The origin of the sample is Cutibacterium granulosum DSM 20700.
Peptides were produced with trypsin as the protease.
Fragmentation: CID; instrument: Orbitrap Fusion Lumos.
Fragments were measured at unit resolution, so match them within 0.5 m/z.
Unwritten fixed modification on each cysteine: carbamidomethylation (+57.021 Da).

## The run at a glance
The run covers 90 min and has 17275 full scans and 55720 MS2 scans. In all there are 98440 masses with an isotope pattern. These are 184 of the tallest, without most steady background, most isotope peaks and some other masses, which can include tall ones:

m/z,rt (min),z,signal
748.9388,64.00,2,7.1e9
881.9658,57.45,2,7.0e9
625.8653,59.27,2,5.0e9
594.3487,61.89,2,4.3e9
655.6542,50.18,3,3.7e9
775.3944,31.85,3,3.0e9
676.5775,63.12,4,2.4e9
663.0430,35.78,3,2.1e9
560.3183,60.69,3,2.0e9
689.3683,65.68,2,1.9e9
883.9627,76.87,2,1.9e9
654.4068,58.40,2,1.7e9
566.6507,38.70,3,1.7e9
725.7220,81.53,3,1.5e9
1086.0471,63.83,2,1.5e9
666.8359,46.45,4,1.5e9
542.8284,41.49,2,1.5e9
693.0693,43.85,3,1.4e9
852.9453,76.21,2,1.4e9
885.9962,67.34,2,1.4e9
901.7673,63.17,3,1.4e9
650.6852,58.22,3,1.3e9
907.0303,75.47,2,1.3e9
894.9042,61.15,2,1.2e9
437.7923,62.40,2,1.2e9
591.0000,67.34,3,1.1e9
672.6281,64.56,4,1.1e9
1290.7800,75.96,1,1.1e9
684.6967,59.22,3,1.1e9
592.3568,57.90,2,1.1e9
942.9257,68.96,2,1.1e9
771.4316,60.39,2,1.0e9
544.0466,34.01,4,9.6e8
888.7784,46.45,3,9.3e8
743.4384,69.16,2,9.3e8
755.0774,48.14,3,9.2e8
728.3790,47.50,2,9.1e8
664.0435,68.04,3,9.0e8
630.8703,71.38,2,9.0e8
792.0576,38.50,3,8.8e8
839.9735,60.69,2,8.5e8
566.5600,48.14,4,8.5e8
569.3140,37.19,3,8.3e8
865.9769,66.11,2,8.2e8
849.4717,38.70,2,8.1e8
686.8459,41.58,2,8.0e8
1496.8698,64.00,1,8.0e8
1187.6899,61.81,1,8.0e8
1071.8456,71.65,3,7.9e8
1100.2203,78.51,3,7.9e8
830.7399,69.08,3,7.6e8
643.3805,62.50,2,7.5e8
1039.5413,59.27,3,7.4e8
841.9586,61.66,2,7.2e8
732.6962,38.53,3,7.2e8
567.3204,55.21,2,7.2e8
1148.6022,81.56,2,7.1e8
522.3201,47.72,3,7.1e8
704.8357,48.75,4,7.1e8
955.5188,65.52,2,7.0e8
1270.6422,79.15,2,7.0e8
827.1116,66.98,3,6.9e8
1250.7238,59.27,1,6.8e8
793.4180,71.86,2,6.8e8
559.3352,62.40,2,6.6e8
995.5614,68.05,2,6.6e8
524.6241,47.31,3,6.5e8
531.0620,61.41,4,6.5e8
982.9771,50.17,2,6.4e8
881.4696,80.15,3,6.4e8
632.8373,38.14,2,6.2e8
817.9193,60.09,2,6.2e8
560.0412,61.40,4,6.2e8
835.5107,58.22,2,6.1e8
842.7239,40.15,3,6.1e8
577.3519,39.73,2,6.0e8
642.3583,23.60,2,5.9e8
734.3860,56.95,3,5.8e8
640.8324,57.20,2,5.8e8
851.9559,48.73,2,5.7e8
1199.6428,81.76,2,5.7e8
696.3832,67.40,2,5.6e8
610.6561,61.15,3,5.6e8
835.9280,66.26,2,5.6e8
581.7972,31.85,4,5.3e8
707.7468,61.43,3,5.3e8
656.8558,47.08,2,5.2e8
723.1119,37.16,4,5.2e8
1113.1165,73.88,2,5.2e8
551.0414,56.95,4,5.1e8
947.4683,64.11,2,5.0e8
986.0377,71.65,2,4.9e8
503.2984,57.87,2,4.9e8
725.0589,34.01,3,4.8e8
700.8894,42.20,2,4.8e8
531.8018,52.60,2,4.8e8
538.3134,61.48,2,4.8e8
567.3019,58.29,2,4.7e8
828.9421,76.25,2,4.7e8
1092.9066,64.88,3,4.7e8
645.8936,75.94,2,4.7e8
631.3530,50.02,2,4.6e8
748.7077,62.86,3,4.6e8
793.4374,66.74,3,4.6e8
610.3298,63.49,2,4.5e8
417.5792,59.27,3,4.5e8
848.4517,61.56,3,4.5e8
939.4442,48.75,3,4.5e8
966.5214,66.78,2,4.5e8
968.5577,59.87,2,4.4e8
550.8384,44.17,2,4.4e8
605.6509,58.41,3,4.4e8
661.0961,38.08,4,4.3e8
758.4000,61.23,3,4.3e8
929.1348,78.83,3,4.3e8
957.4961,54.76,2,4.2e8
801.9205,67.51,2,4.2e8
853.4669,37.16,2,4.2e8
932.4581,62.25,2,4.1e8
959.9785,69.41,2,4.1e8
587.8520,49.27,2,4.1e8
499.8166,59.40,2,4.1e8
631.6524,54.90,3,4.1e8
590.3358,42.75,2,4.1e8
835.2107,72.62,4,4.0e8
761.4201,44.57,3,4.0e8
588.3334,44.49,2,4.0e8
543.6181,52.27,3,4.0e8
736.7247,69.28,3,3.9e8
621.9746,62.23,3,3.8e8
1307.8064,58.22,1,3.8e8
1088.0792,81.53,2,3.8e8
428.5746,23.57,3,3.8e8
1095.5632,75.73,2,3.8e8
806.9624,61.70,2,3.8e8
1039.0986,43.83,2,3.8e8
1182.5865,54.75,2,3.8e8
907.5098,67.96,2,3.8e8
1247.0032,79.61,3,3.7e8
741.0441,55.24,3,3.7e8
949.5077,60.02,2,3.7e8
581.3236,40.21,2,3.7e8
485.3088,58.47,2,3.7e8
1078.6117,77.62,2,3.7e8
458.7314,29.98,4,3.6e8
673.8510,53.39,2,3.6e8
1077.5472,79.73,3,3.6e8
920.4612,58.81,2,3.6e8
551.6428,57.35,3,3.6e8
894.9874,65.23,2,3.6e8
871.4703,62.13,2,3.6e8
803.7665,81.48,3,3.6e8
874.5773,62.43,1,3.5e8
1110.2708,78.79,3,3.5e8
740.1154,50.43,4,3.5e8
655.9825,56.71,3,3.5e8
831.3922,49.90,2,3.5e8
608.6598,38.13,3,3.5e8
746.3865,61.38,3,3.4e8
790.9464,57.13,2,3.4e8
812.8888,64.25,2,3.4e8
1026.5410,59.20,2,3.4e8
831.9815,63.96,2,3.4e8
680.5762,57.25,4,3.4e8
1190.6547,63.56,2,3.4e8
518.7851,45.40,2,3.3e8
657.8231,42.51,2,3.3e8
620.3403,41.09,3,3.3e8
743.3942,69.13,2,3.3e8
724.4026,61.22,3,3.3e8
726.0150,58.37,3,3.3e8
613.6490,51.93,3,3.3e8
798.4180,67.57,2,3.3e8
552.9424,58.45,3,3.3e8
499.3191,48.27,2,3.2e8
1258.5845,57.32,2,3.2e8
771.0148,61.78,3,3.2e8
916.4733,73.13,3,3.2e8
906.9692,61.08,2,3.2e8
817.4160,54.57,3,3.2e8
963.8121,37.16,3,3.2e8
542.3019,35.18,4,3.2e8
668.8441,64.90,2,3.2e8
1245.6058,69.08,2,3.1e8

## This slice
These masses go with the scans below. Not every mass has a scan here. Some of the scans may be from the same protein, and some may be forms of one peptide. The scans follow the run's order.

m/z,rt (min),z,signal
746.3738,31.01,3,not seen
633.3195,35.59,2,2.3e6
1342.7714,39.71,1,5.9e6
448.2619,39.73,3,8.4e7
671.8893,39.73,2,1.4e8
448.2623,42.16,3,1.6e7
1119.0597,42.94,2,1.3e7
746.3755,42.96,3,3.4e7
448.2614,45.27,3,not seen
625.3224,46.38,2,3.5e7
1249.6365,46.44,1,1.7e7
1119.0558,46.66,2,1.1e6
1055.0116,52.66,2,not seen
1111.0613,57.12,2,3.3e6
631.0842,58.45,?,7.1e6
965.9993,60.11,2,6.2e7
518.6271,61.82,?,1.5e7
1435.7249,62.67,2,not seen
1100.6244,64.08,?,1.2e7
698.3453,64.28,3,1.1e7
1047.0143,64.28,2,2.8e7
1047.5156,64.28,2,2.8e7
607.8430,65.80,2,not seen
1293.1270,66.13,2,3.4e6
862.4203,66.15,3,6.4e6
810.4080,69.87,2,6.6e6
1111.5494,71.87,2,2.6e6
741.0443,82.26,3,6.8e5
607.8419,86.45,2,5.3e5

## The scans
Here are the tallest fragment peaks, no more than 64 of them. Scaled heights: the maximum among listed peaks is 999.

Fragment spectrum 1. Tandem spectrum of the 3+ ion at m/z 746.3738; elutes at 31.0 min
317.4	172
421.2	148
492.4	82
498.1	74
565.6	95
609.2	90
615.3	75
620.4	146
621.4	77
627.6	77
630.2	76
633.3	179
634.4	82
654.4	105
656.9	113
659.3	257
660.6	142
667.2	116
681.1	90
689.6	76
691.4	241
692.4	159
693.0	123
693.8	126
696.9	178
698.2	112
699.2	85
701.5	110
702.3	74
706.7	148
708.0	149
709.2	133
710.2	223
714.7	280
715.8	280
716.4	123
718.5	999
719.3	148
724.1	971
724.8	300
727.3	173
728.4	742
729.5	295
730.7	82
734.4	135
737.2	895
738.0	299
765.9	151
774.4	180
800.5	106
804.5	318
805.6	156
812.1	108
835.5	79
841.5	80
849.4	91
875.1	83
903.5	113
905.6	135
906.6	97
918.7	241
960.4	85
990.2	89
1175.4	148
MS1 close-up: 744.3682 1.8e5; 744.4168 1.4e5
Plausible peptides:
1. KTDDVAGDGTTTATVLAQAM[+15.9949]VR | probable, 90%
Source protein: Chaperonin GroEL (groEL, A0A9X5LSW1)
Labelled peaks: 421.2 y3, 492.4 y4, 620.4 y5, 691.4 y6, 903.5 y8, 718.5 y14(2+), 960.4 b10, 841.5 b9-18, 804.5 y7 or y16(2+), 621.4 y5 13C

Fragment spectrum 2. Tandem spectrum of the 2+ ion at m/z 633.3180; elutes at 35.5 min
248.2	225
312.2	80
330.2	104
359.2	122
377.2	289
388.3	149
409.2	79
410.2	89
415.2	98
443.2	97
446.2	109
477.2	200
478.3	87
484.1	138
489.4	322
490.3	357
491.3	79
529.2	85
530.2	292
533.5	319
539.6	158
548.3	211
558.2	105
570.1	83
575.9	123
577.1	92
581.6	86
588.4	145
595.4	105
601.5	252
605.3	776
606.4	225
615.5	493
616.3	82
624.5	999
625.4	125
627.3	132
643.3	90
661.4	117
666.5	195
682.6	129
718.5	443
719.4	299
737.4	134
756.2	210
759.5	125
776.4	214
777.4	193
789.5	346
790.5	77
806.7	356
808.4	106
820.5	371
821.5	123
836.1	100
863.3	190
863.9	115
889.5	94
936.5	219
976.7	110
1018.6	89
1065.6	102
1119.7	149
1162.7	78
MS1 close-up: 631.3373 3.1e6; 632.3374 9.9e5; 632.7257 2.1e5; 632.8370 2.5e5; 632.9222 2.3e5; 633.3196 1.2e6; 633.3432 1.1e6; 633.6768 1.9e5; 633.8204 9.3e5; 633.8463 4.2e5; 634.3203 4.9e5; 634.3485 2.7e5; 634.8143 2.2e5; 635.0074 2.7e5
Plausible peptides:
1. LSEM[+15.9949]AIDIETK | confident, 99%
Source protein: Chaperonin GroEL (groEL, A0A9X5LSW1)
Labelled peaks: 248.2 y2, 377.2 y3, 490.3 y4, 605.3 y5, 718.5 y6, 789.5 y7, 936.5 y8, 1065.6 y9, 533.5 y9(2+), 330.2 b3, 477.2 b4, 548.3 b5, 661.4 b6, 776.4 b7, 889.5 b8, 1018.6 b9, 1119.7 b10, 312.2 b3-18, 530.2 b5-18, 643.3 b6-18, 624.5 parent-18(2+), 478.3 b4 13C, 491.3 y4 13C, 606.4 y5 13C, 790.5 y7 13C

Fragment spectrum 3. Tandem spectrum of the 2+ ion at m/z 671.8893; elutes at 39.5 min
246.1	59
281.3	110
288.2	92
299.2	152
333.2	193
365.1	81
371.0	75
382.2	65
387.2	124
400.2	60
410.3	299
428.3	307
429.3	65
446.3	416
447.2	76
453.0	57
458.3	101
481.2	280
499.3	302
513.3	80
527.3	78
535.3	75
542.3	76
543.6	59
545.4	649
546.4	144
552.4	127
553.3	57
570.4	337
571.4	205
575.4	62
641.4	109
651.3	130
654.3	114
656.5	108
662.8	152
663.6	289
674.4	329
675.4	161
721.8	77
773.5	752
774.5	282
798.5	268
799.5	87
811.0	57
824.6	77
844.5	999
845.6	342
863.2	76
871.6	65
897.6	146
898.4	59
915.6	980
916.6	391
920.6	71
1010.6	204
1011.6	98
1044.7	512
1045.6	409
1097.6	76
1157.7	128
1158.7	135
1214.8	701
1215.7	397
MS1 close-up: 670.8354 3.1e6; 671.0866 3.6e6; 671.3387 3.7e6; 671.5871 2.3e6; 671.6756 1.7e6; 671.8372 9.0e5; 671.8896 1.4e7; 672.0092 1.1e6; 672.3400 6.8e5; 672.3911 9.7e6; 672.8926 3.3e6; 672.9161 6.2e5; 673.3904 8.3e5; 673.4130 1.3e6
Plausible peptides:
1. KGIEAAVEVISAR | confident, 99%
Source protein: Chaperonin GroEL (groEL, A0A9X5LSW1)
Labelled peaks: 246.1 y2, 333.2 y3, 446.3 y4, 545.4 y5, 674.4 y6, 773.5 y7, 387.2 y7(2+), 844.5 y8, 915.6 y9, 458.3 y9(2+), 1044.7 y10, 1157.7 y11, 1214.8 y12, 299.2 b3, 428.3 b4, 499.3 b5, 570.4 b6, 798.5 b8, 897.6 b9, 1010.6 b10, 1097.6 b11, 527.3 y5-18, 656.5 y6-18, 281.3 b3-18, 410.3 b4-18, 481.2 b5-18, 552.4 b6-18, 651.3 b7-18, 400.2 a4, 542.3 a6, 662.8 parent-18(2+), 447.2 y4 13C, 546.4 y5 13C, 675.4 y6 13C, 774.5 y7 13C, 799.5 b8 13C, 845.6 y8 13C, 898.4 b9 13C, 916.6 y9 13C, 1011.6 b10 13C, 1045.6 y10 13C, 1215.7 y12 13C

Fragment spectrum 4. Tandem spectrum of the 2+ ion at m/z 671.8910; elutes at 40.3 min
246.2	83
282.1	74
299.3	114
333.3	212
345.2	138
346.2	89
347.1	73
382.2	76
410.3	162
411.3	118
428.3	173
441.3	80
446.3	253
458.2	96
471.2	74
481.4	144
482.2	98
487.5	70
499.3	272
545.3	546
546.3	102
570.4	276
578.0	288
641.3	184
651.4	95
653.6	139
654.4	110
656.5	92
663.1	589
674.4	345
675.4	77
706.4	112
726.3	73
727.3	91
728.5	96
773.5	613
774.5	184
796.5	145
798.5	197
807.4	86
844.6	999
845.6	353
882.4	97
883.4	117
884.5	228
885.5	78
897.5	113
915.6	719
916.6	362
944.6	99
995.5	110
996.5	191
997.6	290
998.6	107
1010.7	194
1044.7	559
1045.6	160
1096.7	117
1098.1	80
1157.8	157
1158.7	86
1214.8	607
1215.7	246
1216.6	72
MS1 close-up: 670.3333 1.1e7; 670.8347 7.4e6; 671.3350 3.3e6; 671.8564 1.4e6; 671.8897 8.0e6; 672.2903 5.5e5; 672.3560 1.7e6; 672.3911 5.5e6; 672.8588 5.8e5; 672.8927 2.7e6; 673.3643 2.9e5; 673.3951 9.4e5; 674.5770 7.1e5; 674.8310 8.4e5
The same precursor as scan 3. The peaks in common include that scan's y6, y7, y8, y9, y9(2+), y10, y11 and y12.
Plausible peptides:
1. KGIEAAVEVISAR | confident, 99%
Source protein: Chaperonin GroEL (groEL, A0A9X5LSW1)
Labelled peaks: 246.2 y2, 333.3 y3, 446.3 y4, 545.3 y5, 674.4 y6, 773.5 y7, 844.6 y8, 915.6 y9, 458.2 y9(2+), 1044.7 y10, 1157.8 y11, 1214.8 y12, 299.3 b3, 428.3 b4, 499.3 b5, 570.4 b6, 798.5 b8, 897.5 b9, 1010.7 b10, 282.1 b3-17, 410.3 b4-18, 481.4 b5-18, 651.4 b7-18, 663.1 parent-18(2+), 546.3 y5 13C, 675.4 y6 13C, 774.5 y7 13C, 845.6 y8 13C, 916.6 y9 13C, 1045.6 y10 13C, 1158.7 y11 13C, 1215.7 y12 13C

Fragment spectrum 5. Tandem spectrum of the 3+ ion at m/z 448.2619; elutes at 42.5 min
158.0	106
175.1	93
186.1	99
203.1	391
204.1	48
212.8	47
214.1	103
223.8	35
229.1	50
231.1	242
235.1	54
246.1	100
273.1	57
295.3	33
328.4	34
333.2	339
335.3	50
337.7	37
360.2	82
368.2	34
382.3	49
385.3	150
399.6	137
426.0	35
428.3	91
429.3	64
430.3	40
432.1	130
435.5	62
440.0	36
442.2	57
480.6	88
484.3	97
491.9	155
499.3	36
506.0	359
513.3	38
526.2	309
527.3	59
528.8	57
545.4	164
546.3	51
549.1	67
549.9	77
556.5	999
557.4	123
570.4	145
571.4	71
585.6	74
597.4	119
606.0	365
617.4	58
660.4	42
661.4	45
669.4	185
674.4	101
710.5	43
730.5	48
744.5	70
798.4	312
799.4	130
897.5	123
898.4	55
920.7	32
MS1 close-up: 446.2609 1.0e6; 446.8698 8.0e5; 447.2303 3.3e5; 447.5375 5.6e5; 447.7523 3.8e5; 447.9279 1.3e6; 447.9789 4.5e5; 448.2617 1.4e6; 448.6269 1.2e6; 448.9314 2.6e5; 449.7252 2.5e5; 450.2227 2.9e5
The same neutral mass as scan 3, at another charge, but 3 min later. The peaks in common include scan 3's b4, b5, b8, b9, y2, y3, y5 and y6.
Plausible peptides:
1. KGIEAAVEVISAR | confident, 99%
Source protein: Chaperonin GroEL (groEL, A0A9X5LSW1)
Labelled peaks: 175.1 y1, 246.1 y2, 333.2 y3, 545.4 y5, 674.4 y6, 337.7 y6(2+), 186.1 b2, 428.3 b4, 499.3 b5, 669.4 b7, 335.3 b7(2+), 798.4 b8, 399.6 b8(2+), 897.5 b9, 506.0 b10(2+), 229.1 y2-17, 158.0 a2 or y1-17, 570.4 b6 or y11-18(2+), 546.3 y5 13C, 799.4 b8 13C, 898.4 b9 13C

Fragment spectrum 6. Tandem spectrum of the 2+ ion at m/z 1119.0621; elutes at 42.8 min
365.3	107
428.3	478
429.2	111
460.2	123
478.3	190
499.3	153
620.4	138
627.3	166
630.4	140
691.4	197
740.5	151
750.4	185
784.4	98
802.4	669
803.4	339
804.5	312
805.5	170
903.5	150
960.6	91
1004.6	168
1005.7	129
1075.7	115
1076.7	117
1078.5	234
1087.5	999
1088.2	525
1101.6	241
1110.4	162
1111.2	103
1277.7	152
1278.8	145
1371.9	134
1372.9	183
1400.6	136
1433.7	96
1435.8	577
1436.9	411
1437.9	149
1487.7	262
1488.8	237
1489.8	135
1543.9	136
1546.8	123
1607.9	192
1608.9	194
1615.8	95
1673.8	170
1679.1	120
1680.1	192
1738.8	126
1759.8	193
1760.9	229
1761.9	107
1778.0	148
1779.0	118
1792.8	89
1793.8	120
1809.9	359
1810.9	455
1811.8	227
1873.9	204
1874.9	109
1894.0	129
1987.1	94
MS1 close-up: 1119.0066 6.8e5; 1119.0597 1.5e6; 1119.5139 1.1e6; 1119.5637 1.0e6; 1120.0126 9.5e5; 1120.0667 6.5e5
Same neutral mass as scan 1, at another charge, but 12 min later. Shared peaks include scan 1's b10, y5, y6 and y8.
Plausible peptides:
1. KTDDVAGDGTTTATVLAQAM[+15.9949]VR | confident, 99%
Source protein: Chaperonin GroEL (groEL, A0A9X5LSW1)
Labelled peaks: 620.4 y5, 691.4 y6, 903.5 y8, 1004.6 y9, 1075.7 y10, 1277.7 y12, 1435.8 y14, 1607.9 y16, 1778.0 y18, 460.2 b4, 630.4 b6, 802.4 b8, 960.6 b10, 1433.7 b15, 1546.8 b16, 784.4 b8-18, 1110.4 parent-18(2+), 803.4 b8 13C, 1005.7 y9 13C, 1278.8 y12 13C, 1436.9 y14 13C, 1608.9 y16 13C, 1779.0 y18 13C

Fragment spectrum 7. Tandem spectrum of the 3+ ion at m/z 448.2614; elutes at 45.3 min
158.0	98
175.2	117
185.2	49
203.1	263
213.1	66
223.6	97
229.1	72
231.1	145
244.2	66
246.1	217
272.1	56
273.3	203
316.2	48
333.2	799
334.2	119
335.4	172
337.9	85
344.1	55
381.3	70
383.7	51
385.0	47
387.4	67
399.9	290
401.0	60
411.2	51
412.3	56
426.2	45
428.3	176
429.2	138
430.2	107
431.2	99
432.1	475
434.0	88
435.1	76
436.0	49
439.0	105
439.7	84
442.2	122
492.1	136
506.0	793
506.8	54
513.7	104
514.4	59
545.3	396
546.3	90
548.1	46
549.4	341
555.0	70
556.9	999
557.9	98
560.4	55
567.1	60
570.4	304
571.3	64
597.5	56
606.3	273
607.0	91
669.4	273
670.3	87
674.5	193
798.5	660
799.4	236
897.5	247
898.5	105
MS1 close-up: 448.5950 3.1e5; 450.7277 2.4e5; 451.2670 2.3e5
Same precursor as scan 5, but 3 min later. Shared peaks include that scan's b9, b10(2+), y1, y2, y3, y5, y6 and y6(2+).
Plausible peptides:
1. KGIEAAVEVISAR | confident, 99%
Source protein: Chaperonin GroEL (groEL, A0A9X5LSW1)
Labelled peaks: 175.2 y1, 246.1 y2, 333.2 y3, 223.6 y4(2+), 545.3 y5, 273.3 y5(2+), 674.5 y6, 337.9 y6(2+), 387.4 y7(2+), 428.3 b4, 570.4 b6, 669.4 b7, 335.4 b7(2+), 798.5 b8, 399.9 b8(2+), 897.5 b9, 506.0 b10(2+), 549.4 b11(2+), 229.1 y2-17, 316.2 y3-17, 411.2 b4-17, 546.3 y5 13C, 571.3 b6 13C, 670.3 b7 13C, 799.4 b8 13C, 898.5 b9 13C

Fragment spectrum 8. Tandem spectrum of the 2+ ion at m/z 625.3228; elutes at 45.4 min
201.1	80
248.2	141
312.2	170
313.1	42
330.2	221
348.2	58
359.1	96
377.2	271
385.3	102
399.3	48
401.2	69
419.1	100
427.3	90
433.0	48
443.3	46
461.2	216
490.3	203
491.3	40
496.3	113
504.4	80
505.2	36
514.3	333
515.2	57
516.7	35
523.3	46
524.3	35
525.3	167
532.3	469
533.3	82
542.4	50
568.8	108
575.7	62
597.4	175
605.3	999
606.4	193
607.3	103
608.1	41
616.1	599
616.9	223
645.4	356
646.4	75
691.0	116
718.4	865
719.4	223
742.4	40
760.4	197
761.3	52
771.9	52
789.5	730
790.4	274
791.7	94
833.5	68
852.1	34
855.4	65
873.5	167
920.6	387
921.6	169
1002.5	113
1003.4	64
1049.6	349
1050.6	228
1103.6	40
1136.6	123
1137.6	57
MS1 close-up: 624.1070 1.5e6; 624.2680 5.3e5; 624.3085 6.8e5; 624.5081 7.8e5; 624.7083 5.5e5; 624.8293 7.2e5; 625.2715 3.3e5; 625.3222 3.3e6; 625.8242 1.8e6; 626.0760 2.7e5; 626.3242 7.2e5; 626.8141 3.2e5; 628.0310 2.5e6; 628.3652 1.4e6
Relative to scan 2, this peptide measures about 15.99 Da lighter. Shared peaks include that scan's b3, y2, y3, y4, y5, y6 and y7. Moved by the same mass: scan 2's b4 to 461.2, b5 to 532.3, b6 to 645.4, b7 to 760.4, b8 to 873.5.
Plausible peptides:
1. LSEMAIDIETK | confident, 99%
Source protein: Chaperonin GroEL (groEL, A0A9X5LSW1)
Labelled peaks: 248.2 y2, 377.2 y3, 490.3 y4, 605.3 y5, 718.4 y6, 789.5 y7, 920.6 y8, 1049.6 y9, 525.3 y9(2+), 1136.6 y10, 568.8 y10(2+), 201.1 b2, 330.2 b3, 461.2 b4, 532.3 b5, 645.4 b6, 760.4 b7, 873.5 b8, 1002.5 b9, 1103.6 b10, 359.1 y3-18, 312.2 b3-18, 443.3 b4-18, 514.3 b5-18, 742.4 b7-18, 855.4 b8-18, 504.4 a5, 616.1 parent-18(2+), 491.3 y4 13C, 515.2 b5-18 13C, 533.3 b5 13C, 606.4 y5 13C, 646.4 b6 13C, 719.4 y6 13C, 761.3 b7 13C, 790.4 y7 13C, 921.6 y8 13C, 1003.4 b9 13C, 1050.6 y9 13C, 1137.6 y10 13C

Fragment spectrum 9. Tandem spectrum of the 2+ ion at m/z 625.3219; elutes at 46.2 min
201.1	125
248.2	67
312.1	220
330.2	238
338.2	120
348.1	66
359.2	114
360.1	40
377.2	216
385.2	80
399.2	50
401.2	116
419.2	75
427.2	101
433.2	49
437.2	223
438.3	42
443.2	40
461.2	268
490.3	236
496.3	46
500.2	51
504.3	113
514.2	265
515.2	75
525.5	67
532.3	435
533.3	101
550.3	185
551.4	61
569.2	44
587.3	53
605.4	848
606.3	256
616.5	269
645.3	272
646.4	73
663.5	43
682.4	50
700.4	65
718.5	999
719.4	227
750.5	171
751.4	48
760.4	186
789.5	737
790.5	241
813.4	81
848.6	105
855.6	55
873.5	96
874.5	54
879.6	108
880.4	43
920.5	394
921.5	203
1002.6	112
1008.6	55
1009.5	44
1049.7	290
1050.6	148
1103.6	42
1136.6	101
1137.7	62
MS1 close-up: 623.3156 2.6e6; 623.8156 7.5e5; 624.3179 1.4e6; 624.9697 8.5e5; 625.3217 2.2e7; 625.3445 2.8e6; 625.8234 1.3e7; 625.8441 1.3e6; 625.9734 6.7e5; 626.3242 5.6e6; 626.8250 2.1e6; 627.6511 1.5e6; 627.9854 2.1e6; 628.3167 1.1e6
The same precursor as scan 8. Shared peaks include scan 8's y4, y5, y6, y7, y8, y9, y9(2+) and y10.
Plausible peptides:
1. LSEMAIDIETK | confident, 99%
Source protein: Chaperonin GroEL (groEL, A0A9X5LSW1)
Labelled peaks: 248.2 y2, 377.2 y3, 490.3 y4, 605.4 y5, 718.5 y6, 789.5 y7, 920.5 y8, 1049.7 y9, 525.5 y9(2+), 1136.6 y10, 201.1 b2, 330.2 b3, 461.2 b4, 532.3 b5, 645.3 b6, 760.4 b7, 873.5 b8, 1002.6 b9, 1103.6 b10, 359.2 y3-18, 587.3 y5-18, 700.4 y6-18, 312.1 b3-18, 443.2 b4-18, 514.2 b5-18, 855.6 b8-18, 433.2 a4, 504.3 a5, 616.5 parent-18(2+), 360.1 y3-18 13C, 515.2 b5-18 13C, 533.3 b5 13C, 606.3 y5 13C, 646.4 b6 13C, 719.4 y6 13C, 790.5 y7 13C, 874.5 b8 13C, 921.5 y8 13C, 1050.6 y9 13C, 1137.7 y10 13C

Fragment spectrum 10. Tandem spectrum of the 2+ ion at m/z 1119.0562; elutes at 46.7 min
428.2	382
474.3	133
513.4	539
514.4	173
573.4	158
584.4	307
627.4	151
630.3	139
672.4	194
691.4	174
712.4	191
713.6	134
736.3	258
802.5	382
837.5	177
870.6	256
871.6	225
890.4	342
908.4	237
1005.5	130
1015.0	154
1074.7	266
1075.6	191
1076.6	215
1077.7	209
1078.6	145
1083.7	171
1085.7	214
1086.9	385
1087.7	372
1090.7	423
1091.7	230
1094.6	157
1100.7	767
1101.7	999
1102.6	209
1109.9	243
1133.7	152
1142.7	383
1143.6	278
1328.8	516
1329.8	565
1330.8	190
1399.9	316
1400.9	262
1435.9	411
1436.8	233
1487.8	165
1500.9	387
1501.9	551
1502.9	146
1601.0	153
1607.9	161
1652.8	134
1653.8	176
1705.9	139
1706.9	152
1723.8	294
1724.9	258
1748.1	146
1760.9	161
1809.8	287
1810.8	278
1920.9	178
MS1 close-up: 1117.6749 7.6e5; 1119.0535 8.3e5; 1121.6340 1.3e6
Plausible peptides:
1. GADM[+15.9949]VFVTAGEGGGTGTGAAPVVAK with an M+1 precursor | probable, 90%
Source protein: Cell division protein FtsZ (ftsZ, A0A9X5R4T2)
Labelled peaks: 513.4 y5, 584.4 y6, 712.4 y8, 870.6 y10, 1085.7 y13, 1142.7 y14, 1328.8 y16, 1399.9 y17, 1500.9 y18, 736.3 b7, 837.5 b8, 908.4 b9, 1094.6 b11, 1652.8 b19, 1723.8 b20, 627.4 y15-18(2+), 691.4 y17-18(2+), 890.4 b9-18, 1076.6 b11-18, 1705.9 b20-18, 1109.9 parent-18(2+), 514.4 y5 13C, 1143.6 y14 13C, 1400.9 y17 13C, 1706.9 b20-18 13C, 1724.9 b20 13C

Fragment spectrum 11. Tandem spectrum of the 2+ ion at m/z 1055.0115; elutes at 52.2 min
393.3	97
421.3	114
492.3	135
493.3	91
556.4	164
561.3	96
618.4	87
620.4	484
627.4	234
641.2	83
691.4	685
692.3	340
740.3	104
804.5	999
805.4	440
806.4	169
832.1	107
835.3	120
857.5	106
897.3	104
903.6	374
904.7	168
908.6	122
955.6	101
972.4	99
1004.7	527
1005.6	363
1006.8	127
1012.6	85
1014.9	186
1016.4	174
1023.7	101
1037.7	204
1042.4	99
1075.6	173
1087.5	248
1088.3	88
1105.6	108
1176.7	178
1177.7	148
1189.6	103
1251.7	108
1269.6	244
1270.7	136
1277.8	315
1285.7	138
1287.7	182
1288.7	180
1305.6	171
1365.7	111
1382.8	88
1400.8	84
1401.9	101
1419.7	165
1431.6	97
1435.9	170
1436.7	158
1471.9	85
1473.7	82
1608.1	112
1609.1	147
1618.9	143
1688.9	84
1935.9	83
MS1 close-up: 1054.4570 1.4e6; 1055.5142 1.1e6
Compared with scan 1, the neutral mass is about 128.09 Da lighter. Shared peaks include scan 1's y3, y4, y5, y6 and y8.
Plausible peptides:
1. TDDVAGDGTTTATVLAQAM[+15.9949]VR | confident, 99%
Source protein: Chaperonin GroEL (groEL, A0A9X5LSW1)
Labelled peaks: 421.3 y3, 492.3 y4, 620.4 y5, 691.4 y6, 804.5 y7, 903.6 y8, 1004.7 y9, 1075.6 y10, 1176.7 y11, 1277.8 y12, 1435.9 y14, 1105.6 b12, 1305.6 b14, 1688.9 b18, 1016.4 b11-18, 1087.5 b12-18, 1287.7 b14-18, 1400.8 b15-18, 692.3 y6 13C, 805.4 y7 13C, 904.7 y8 13C, 1005.6 y9 13C, 1088.3 b12-18 13C, 1177.7 y11 13C, 1288.7 b14-18 13C, 1436.7 y14 13C

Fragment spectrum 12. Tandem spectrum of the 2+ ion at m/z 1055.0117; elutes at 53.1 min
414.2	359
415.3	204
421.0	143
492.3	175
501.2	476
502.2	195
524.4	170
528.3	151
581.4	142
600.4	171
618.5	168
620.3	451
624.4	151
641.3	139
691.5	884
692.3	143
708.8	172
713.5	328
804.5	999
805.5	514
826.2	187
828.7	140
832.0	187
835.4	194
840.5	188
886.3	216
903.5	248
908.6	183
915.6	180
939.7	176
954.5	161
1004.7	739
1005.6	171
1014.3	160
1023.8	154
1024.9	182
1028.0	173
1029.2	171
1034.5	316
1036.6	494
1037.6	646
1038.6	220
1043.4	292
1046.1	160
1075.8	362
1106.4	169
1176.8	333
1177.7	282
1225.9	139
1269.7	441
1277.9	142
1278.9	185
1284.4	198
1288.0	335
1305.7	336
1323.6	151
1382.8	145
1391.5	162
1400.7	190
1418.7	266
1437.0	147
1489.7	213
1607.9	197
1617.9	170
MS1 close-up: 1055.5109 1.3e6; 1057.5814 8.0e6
Same precursor as scan 11. The peaks in common include scan 11's y5, y6, y7, y8, y9, y10, y11 and y12.
Plausible peptides:
1. TDDVAGDGTTTATVLAQAM[+15.9949]VR | confident, 99%
Source protein: Chaperonin GroEL (groEL, A0A9X5LSW1)
Labelled peaks: 492.3 y4, 620.3 y5, 691.5 y6, 804.5 y7, 903.5 y8, 1004.7 y9, 1075.8 y10, 1176.8 y11, 1277.9 y12, 1607.9 y16, 1034.5 b11, 1305.7 b14, 1418.7 b15, 1489.7 b16, 1617.9 b17, 713.5 b8-18, 915.6 b10-18, 1400.7 b15-18, 1046.1 parent-18(2+), 692.3 y6 13C, 805.5 y7 13C, 1005.6 y9 13C, 1177.7 y11 13C

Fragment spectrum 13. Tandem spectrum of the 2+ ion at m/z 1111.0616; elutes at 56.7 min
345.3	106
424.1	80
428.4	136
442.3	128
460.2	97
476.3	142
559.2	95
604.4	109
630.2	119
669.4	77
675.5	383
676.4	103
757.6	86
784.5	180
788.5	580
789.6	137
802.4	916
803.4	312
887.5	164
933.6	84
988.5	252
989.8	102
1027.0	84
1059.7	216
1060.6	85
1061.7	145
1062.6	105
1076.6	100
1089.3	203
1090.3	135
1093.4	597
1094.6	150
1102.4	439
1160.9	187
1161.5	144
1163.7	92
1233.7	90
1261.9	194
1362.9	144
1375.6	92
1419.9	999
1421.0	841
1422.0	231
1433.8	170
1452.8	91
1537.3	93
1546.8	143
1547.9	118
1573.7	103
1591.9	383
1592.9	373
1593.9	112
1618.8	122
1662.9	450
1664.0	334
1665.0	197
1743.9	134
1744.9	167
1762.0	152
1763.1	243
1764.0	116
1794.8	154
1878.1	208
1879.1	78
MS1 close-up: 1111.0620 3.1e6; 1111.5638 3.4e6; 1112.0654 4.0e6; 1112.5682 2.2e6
Against scan 1, the neutral mass is about 15.99 Da lighter. Moved by the same mass: scan 1's y4 to 476.3, y5 to 604.4, y6 to 675.5, y8 to 887.5.
Plausible peptides:
1. KTDDVAGDGTTTATVLAQAMVR | confident, 99%
Source protein: Chaperonin GroEL (groEL, A0A9X5LSW1)
Labelled peaks: 476.3 y4, 604.4 y5, 675.5 y6, 788.5 y7, 887.5 y8, 988.5 y9, 1059.7 y10, 1160.9 y11, 1261.9 y12, 1362.9 y13, 1419.9 y14, 1591.9 y16, 1662.9 y17, 1762.0 y18, 345.3 b3, 460.2 b4, 559.2 b5, 802.4 b8, 1233.7 b13, 1433.8 b15, 1546.8 b16, 1743.9 y18-18, 442.3 b4-18, 669.4 b7-18, 784.5 b8-18, 1102.4 parent-18(2+), 676.4 y6 13C, 789.6 y7 13C, 803.4 b8 13C, 1060.6 y10 13C, 1421.0 y14 13C, 1547.9 b16 13C, 1592.9 y16 13C, 1664.0 y17 13C

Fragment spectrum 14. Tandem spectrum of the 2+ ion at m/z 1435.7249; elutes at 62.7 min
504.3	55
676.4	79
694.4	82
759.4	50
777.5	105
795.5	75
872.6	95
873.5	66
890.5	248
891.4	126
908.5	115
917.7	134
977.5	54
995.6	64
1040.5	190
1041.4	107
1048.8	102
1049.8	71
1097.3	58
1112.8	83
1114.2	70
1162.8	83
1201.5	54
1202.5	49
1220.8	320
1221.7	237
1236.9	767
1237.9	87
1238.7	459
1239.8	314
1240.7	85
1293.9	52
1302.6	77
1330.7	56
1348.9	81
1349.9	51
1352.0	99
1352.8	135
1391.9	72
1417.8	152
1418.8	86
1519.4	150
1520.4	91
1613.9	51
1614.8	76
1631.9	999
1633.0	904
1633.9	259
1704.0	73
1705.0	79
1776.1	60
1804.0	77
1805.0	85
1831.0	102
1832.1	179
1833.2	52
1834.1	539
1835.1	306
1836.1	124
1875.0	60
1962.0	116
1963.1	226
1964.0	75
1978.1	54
Plausible peptides:
1. EHIAATATISAGDPSVGETIAEAMDKVGK with an M+1 precursor | probable, 90%
Source protein: Chaperonin GroEL (groEL, A0A9X5LSW1)
Labelled peaks: 1162.8 y11, 1348.9 y13, 1631.9 y16, 1804.0 y18, 1875.0 y19, 1962.0 y20, 1302.6 y27(2+), 694.4 b7, 795.5 b8, 908.5 b9, 995.6 b10, 1238.7 b13, 1097.3 b23(2+), 1330.7 y13-18, 1613.9 y16-18, 1614.8 y16-17, 1236.9 y26-18(2+), 504.3 b5-18, 676.4 b7-18, 777.5 b8-18, 890.5 b9-18, 977.5 b10-18, 1048.8 b11-18, 891.4 b9-18 13C, 1049.8 b11-18 13C, 1239.8 b13 13C, 1349.9 y13 13C, 1633.0 y16 13C, 1805.0 y18 13C

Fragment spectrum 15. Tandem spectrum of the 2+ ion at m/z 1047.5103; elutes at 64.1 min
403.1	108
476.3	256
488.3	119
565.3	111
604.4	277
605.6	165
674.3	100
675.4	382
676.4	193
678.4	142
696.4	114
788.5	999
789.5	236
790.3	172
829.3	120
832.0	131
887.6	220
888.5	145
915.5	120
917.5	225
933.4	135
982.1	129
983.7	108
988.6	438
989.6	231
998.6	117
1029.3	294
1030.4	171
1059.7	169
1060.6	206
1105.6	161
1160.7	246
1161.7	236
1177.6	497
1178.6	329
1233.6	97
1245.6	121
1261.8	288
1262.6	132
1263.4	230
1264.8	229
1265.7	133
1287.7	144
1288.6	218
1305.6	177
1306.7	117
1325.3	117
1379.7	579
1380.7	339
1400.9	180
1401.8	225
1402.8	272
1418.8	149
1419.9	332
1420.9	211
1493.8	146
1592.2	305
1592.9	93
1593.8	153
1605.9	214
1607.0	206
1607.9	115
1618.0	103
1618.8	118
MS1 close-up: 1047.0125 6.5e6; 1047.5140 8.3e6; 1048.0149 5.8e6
Plausible peptides:
1. TDDVAGDGTTTATVLAQAMVR with an M+1 precursor | likely, 80%
2. TDDVAGDGTTTATVLAQ[+0.9840]AMVR | unlikely, 10%
The extra dalton could be deamidation or an isotope peak.
Source protein: Chaperonin GroEL (groEL, A0A9X5LSW1)
Labelled peaks, taking the likeliest candidate: 476.3 y4, 604.4 y5, 675.4 y6, 788.5 y7, 887.6 y8, 988.6 y9, 1059.7 y10, 1160.7 y11, 1261.8 y12, 1419.9 y14, 832.0 y17(2+), 674.3 b7, 933.4 b10, 1105.6 b12, 1305.6 b14, 1418.8 b15, 1401.8 y14-18, 1402.8 y14-17, 915.5 b10-18, 1287.7 b14-18, 676.4 y6 13C, 789.5 y7 13C, 888.5 y8 13C, 989.6 y9 13C, 1262.6 y12 13C, 1306.7 b14 13C, 1420.9 y14 13C

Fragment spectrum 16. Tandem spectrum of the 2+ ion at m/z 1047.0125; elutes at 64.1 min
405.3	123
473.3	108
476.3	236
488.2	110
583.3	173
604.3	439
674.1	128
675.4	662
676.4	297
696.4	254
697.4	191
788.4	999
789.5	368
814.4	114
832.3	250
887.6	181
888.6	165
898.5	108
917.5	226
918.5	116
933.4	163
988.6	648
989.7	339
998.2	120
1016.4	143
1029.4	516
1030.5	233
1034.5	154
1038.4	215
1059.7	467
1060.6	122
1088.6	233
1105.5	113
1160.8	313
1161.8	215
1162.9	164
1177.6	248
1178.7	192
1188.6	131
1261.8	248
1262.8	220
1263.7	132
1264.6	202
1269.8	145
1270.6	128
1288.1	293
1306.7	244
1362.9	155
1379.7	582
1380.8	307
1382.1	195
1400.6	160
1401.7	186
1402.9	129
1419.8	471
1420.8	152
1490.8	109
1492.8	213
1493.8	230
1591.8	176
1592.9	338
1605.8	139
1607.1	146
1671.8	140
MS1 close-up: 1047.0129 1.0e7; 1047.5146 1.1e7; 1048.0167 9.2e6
Relative to scan 11, the neutral mass is about 16.00 Da lighter. Recurring here: scan 11's b12. Moved by the same mass: scan 11's y3 to 405.3, y4 to 476.3, y5 to 604.3, y6 to 675.4, y7 to 788.4.
Plausible peptides:
1. TDDVAGDGTTTATVLAQAMVR | confident, 99%
Source protein: Chaperonin GroEL (groEL, A0A9X5LSW1)
Labelled peaks: 405.3 y3, 476.3 y4, 604.3 y5, 675.4 y6, 788.4 y7, 887.6 y8, 988.6 y9, 1059.7 y10, 1160.8 y11, 1261.8 y12, 1362.9 y13, 1419.8 y14, 1591.8 y16, 832.3 b9, 933.4 b10, 1034.5 b11, 1105.5 b12, 814.4 b9-18, 1016.4 b11-18, 1188.6 b13-18, 1400.6 b15-18, 1671.8 b18-17, 676.4 y6 13C, 789.5 y7 13C, 989.7 y9 13C, 1060.6 y10 13C, 1161.8 y11 13C, 1262.8 y12 13C, 1420.8 y14 13C

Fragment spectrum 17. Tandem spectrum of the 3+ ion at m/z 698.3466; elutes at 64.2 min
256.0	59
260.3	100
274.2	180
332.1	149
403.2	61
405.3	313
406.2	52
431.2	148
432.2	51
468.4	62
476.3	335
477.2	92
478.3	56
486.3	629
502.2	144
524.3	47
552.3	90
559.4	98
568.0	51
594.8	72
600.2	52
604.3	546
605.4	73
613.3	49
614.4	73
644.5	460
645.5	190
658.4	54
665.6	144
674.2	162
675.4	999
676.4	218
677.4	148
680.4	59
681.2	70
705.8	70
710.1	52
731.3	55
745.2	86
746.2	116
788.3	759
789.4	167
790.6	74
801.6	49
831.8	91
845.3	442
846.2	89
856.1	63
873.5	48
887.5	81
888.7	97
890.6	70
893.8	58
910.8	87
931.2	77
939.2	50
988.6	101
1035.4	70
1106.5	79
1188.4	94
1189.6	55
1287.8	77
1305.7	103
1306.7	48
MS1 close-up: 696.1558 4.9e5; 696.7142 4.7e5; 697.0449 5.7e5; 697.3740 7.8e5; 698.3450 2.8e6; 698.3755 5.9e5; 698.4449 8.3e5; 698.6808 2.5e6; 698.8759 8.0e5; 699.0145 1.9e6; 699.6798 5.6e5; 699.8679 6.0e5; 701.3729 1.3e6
The same neutral mass as scan 16, in a different charge state and at about the same time. The peaks in common include that scan's y3, y4, y5, y6, y7, y8 and y9.
Plausible peptides:
1. TDDVAGDGTTTATVLAQAMVR | confident, 99%
Source protein: Chaperonin GroEL (groEL, A0A9X5LSW1)
Labelled peaks: 274.2 y2, 405.3 y3, 476.3 y4, 604.3 y5, 675.4 y6, 788.3 y7, 887.5 y8, 988.6 y9, 831.8 y17(2+), 939.2 y19(2+), 332.1 b3, 431.2 b4, 502.2 b5, 559.4 b6, 674.2 b7, 731.3 b8, 1305.7 b14, 710.1 b15(2+), 745.2 b16(2+), 845.3 b18(2+), 910.8 b19(2+), 658.4 y6-17, 594.8 b13-18(2+), 644.5 b14-18(2+), 403.2 a4, 406.2 y3 13C, 432.2 b4 13C, 477.2 y4 13C, 605.4 y5 13C, 676.4 y6 13C, 789.4 y7 13C, 1306.7 b14 13C

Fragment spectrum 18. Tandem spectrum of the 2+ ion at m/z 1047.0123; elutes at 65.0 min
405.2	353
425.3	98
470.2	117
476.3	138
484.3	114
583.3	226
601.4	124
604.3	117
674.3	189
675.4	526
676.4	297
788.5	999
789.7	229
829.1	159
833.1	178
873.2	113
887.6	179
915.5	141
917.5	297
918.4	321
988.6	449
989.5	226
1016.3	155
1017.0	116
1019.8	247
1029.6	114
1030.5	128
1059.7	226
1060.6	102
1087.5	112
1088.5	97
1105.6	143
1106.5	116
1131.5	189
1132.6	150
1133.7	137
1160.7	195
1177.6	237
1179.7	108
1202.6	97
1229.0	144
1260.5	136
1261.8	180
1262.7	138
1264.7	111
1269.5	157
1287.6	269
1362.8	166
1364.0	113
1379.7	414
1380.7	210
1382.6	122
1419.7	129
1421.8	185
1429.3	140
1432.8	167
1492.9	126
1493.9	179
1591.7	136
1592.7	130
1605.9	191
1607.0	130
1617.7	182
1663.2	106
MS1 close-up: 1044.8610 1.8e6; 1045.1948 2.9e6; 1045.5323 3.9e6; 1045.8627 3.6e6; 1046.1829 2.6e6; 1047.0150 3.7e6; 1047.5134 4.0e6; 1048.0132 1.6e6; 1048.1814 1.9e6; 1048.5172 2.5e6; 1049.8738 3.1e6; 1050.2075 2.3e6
Same precursor as scan 16. Recurring here: scan 16's y8, y9, y10, y11, y12, y13, y14 and y16.
Plausible peptides:
1. TDDVAGDGTTTATVLAQAMVR | confident, 99%
Source protein: Chaperonin GroEL (groEL, A0A9X5LSW1)
Labelled peaks: 405.2 y3, 476.3 y4, 604.3 y5, 675.4 y6, 788.5 y7, 887.6 y8, 988.6 y9, 1059.7 y10, 1160.7 y11, 1261.8 y12, 1362.8 y13, 1419.7 y14, 1591.7 y16, 674.3 b7, 1105.6 b12, 1617.7 b17, 484.3 b5-18, 915.5 b10-18, 1087.5 b12-18, 1287.6 b14-18, 676.4 y6 13C, 789.7 y7 13C, 989.5 y9 13C, 1060.6 y10 13C, 1088.5 b12-18 13C, 1106.5 b12 13C, 1262.7 y12 13C, 1364.0 y13 13C, 1592.7 y16 13C

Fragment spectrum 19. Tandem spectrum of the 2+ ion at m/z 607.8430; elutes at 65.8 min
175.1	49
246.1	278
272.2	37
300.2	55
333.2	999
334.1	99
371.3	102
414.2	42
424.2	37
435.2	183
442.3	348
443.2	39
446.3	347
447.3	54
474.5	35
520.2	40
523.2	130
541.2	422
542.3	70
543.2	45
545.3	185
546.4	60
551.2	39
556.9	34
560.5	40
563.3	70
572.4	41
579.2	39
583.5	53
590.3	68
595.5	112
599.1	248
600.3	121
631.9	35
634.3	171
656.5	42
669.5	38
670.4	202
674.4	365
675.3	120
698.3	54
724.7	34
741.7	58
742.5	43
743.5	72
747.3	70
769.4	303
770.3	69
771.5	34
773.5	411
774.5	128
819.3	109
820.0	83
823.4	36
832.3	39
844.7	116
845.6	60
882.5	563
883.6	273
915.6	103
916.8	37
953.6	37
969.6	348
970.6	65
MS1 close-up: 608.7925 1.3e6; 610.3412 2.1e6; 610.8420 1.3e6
Compared with scan 7, the neutral mass is about 128.09 Da lighter. Recurring here: scan 7's y1, y2, y3, y5 and y6. Shifted by that mass: scan 7's b4 to 300.2 (b3 here), b6 to 442.3 (b5 here), b7 to 541.2 (b6 here), b8 to 670.4 (b7 here), b9 to 769.4 (b8 here).
Plausible peptides:
1. GIEAAVEVISAR | confident, 99%
Source protein: Chaperonin GroEL (groEL, A0A9X5LSW1)
Labelled peaks: 175.1 y1, 246.1 y2, 333.2 y3, 446.3 y4, 545.3 y5, 674.4 y6, 773.5 y7, 844.7 y8, 915.6 y9, 300.2 b3, 371.3 b4, 442.3 b5, 541.2 b6, 670.4 b7, 769.4 b8, 882.5 b9, 969.6 b10, 656.5 y6-18, 424.2 b5-18, 272.2 a3, 414.2 a5, 523.2 y10(2+) or b6-18, 599.1 parent-18(2+), 443.2 b5 13C, 447.3 y4 13C, 542.3 b6 13C, 546.4 y5 13C, 675.3 y6 13C, 770.3 b8 13C, 774.5 y7 13C, 845.6 y8 13C, 883.6 b9 13C, 916.8 y9 13C, 970.6 b10 13C

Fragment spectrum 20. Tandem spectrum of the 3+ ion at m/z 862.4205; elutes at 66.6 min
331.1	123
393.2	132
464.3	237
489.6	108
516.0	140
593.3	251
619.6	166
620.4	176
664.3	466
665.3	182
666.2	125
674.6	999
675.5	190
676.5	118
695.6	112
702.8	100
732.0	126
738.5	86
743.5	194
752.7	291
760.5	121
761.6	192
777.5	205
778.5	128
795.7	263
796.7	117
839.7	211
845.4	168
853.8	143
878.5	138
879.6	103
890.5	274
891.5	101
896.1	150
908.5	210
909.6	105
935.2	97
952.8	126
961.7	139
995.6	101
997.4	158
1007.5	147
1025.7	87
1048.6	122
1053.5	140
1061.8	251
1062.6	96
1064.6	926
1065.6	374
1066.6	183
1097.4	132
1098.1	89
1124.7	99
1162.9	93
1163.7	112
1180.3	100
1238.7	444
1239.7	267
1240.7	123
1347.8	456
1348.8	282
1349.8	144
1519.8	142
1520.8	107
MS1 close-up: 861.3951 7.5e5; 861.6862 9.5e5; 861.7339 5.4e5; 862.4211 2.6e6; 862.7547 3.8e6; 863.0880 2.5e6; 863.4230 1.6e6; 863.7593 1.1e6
Plausible peptides:
1. EHIAATATISAGDPSVGETIAEAMDK | confident, 99%
Source protein: Chaperonin GroEL (groEL, A0A9X5LSW1)
Labelled peaks: 393.2 y3, 464.3 y4, 593.3 y5, 664.3 y6, 777.5 y7, 878.5 y8, 1007.5 y9, 1064.6 y10, 1163.7 y11, 1347.8 y13, 674.6 y13(2+), 732.0 y14(2+), 1519.8 y15, 839.7 y17(2+), 908.5 b9, 995.6 b10, 1238.7 b13, 761.6 b16(2+), 961.7 b20(2+), 997.4 b21(2+), 1061.8 b22(2+), 1097.4 b23(2+), 1162.9 b24(2+), 890.5 b9-18, 1048.6 b11-18, 752.7 b16-18(2+), 952.8 b20-18(2+), 760.5 y15(2+) or y7-17, 896.1 y18(2+) or b19-18(2+), 665.3 y6 13C, 778.5 y7 13C, 891.5 b9-18 13C, 909.6 b9 13C, 1065.6 y10 13C, 1239.7 b13 13C, 1348.8 y13 13C, 1520.8 y15 13C

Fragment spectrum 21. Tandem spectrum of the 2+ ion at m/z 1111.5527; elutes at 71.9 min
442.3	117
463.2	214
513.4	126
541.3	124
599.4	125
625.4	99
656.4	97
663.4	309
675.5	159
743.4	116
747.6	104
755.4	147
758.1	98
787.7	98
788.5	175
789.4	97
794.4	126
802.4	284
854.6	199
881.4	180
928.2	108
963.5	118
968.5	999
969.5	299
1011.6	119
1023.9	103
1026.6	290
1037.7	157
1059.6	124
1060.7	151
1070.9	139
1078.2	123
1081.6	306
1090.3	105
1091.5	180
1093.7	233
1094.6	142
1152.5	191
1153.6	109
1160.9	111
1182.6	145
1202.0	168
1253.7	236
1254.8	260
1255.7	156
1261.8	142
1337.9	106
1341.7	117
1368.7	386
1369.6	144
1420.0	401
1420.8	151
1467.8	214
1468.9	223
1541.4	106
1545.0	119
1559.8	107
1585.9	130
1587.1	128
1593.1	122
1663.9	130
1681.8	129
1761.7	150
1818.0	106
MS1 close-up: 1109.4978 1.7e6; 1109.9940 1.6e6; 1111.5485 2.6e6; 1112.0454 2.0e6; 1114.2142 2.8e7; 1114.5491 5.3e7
Plausible peptides: unknown

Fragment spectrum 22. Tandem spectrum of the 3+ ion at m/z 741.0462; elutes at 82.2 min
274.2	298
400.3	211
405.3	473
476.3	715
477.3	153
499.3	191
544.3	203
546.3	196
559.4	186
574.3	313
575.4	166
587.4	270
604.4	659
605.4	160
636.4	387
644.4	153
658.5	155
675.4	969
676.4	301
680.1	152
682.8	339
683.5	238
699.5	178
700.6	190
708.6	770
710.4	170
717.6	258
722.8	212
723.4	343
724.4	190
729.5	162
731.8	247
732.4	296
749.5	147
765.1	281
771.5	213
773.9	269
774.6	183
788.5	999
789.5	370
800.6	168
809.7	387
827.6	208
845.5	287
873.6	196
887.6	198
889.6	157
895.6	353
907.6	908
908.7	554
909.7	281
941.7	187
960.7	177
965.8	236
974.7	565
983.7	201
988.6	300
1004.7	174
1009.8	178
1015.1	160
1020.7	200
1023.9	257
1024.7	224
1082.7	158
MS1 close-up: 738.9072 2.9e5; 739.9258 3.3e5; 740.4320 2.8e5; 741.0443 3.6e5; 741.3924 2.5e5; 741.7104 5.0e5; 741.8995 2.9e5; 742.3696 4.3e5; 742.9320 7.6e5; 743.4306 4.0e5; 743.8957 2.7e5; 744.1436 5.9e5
Same neutral mass as scan 13, in a different charge state, but 25 min later. Recurring here: scan 13's b5, y4, y5, y6, y7, y8 and y9.
Plausible peptides:
1. KTDDVAGDGTTTATVLAQAMVR | confident, 99%
Source protein: Chaperonin GroEL (groEL, A0A9X5LSW1)
Labelled peaks: 274.2 y2, 405.3 y3, 476.3 y4, 604.4 y5, 675.4 y6, 788.5 y7, 887.6 y8, 988.6 y9, 710.4 y14(2+), 559.4 b5, 717.6 b15(2+), 773.9 b16(2+), 809.7 b17(2+), 873.6 b18(2+), 974.7 b20(2+), 587.4 y5-17, 708.6 b15-18(2+), 800.6 b17-18(2+), 1015.1 b21-18(2+), 477.3 y4 13C, 605.4 y5 13C, 676.4 y6 13C, 789.5 y7 13C

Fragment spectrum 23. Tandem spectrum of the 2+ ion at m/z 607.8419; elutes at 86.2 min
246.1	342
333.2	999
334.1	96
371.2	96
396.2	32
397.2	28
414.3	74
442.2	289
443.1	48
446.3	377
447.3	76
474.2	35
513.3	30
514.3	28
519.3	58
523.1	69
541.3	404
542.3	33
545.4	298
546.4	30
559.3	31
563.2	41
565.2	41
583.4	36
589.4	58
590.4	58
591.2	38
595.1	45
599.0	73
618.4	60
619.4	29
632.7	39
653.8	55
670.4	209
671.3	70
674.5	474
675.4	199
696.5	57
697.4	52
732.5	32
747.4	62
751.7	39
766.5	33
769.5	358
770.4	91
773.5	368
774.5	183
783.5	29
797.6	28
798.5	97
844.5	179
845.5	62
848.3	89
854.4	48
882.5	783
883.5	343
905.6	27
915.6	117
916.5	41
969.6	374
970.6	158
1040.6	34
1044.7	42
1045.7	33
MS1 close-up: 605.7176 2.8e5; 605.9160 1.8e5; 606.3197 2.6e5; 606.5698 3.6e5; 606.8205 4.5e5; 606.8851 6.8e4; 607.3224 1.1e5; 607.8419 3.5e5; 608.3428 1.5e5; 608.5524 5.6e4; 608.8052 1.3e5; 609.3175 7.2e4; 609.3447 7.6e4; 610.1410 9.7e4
Same precursor as scan 19, but 20 min later. Recurring here: scan 19's y2, y3, y4, y5, y6, y7, y8 and y9.
Plausible peptides:
1. GIEAAVEVISAR | confident, 99%
Source protein: Chaperonin GroEL (groEL, A0A9X5LSW1)
Labelled peaks: 246.1 y2, 333.2 y3, 446.3 y4, 545.4 y5, 674.5 y6, 773.5 y7, 844.5 y8, 915.6 y9, 1044.7 y10, 371.2 b4, 442.2 b5, 541.3 b6, 670.4 b7, 769.5 b8, 882.5 b9, 969.6 b10, 1040.6 b11, 414.3 a5, 513.3 a6, 599.0 parent-18(2+), 443.1 b5 13C, 447.3 y4 13C, 542.3 b6 13C, 546.4 y5 13C, 671.3 b7 13C, 675.4 y6 13C, 770.4 b8 13C, 774.5 y7 13C, 845.5 y8 13C, 883.5 b9 13C, 916.5 y9 13C, 970.6 b10 13C, 1045.7 y10 13C

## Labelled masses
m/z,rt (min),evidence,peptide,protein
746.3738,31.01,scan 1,KTDDVAGDGTTTATVLAQAM[+15.9949]VR,groEL
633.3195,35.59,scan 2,LSEM[+15.9949]AIDIETK,groEL
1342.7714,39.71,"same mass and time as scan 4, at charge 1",KGIEAAVEVISAR,groEL
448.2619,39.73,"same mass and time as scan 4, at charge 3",KGIEAAVEVISAR,groEL
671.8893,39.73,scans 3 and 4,KGIEAAVEVISAR,groEL
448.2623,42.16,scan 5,KGIEAAVEVISAR,groEL
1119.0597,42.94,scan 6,KTDDVAGDGTTTATVLAQAM[+15.9949]VR,groEL
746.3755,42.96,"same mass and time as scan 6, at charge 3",KTDDVAGDGTTTATVLAQAM[+15.9949]VR,groEL
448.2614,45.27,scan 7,KGIEAAVEVISAR,groEL
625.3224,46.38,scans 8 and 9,LSEMAIDIETK,groEL
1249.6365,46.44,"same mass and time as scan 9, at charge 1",LSEMAIDIETK,groEL
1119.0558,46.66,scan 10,GADM[+15.9949]VFVTAGEGGGTGTGAAPVVAK with an M+1 precursor,ftsZ
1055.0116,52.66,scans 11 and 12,TDDVAGDGTTTATVLAQAM[+15.9949]VR,groEL
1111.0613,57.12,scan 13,KTDDVAGDGTTTATVLAQAMVR,groEL
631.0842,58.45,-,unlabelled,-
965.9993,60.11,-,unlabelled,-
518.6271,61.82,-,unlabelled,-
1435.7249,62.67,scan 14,EHIAATATISAGDPSVGETIAEAMDKVGK with an M+1 precursor,groEL
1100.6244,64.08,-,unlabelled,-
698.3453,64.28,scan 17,TDDVAGDGTTTATVLAQAMVR,groEL
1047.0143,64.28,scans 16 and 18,TDDVAGDGTTTATVLAQAMVR,groEL
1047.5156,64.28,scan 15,TDDVAGDGTTTATVLAQAMVR with an M+1 precursor (uncertain),groEL
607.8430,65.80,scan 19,GIEAAVEVISAR,groEL
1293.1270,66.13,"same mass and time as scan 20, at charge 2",EHIAATATISAGDPSVGETIAEAMDK,groEL
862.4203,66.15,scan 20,EHIAATATISAGDPSVGETIAEAMDK,groEL
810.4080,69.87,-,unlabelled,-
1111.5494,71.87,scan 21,unlabelled,-
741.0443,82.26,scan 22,KTDDVAGDGTTTATVLAQAMVR,groEL
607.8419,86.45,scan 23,GIEAAVEVISAR,groEL

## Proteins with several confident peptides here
- Scans 1, 2, 3, 4, 5, 6, 7, 8, 9, 11, 12, 13, 14, 15, 16, 17, 18, 19, 20, 22 and 23: 7 peptides of Chaperonin GroEL (groEL, A0A9X5LSW1). These scans cover residues 79-100 and 117-169 of its 544 residues.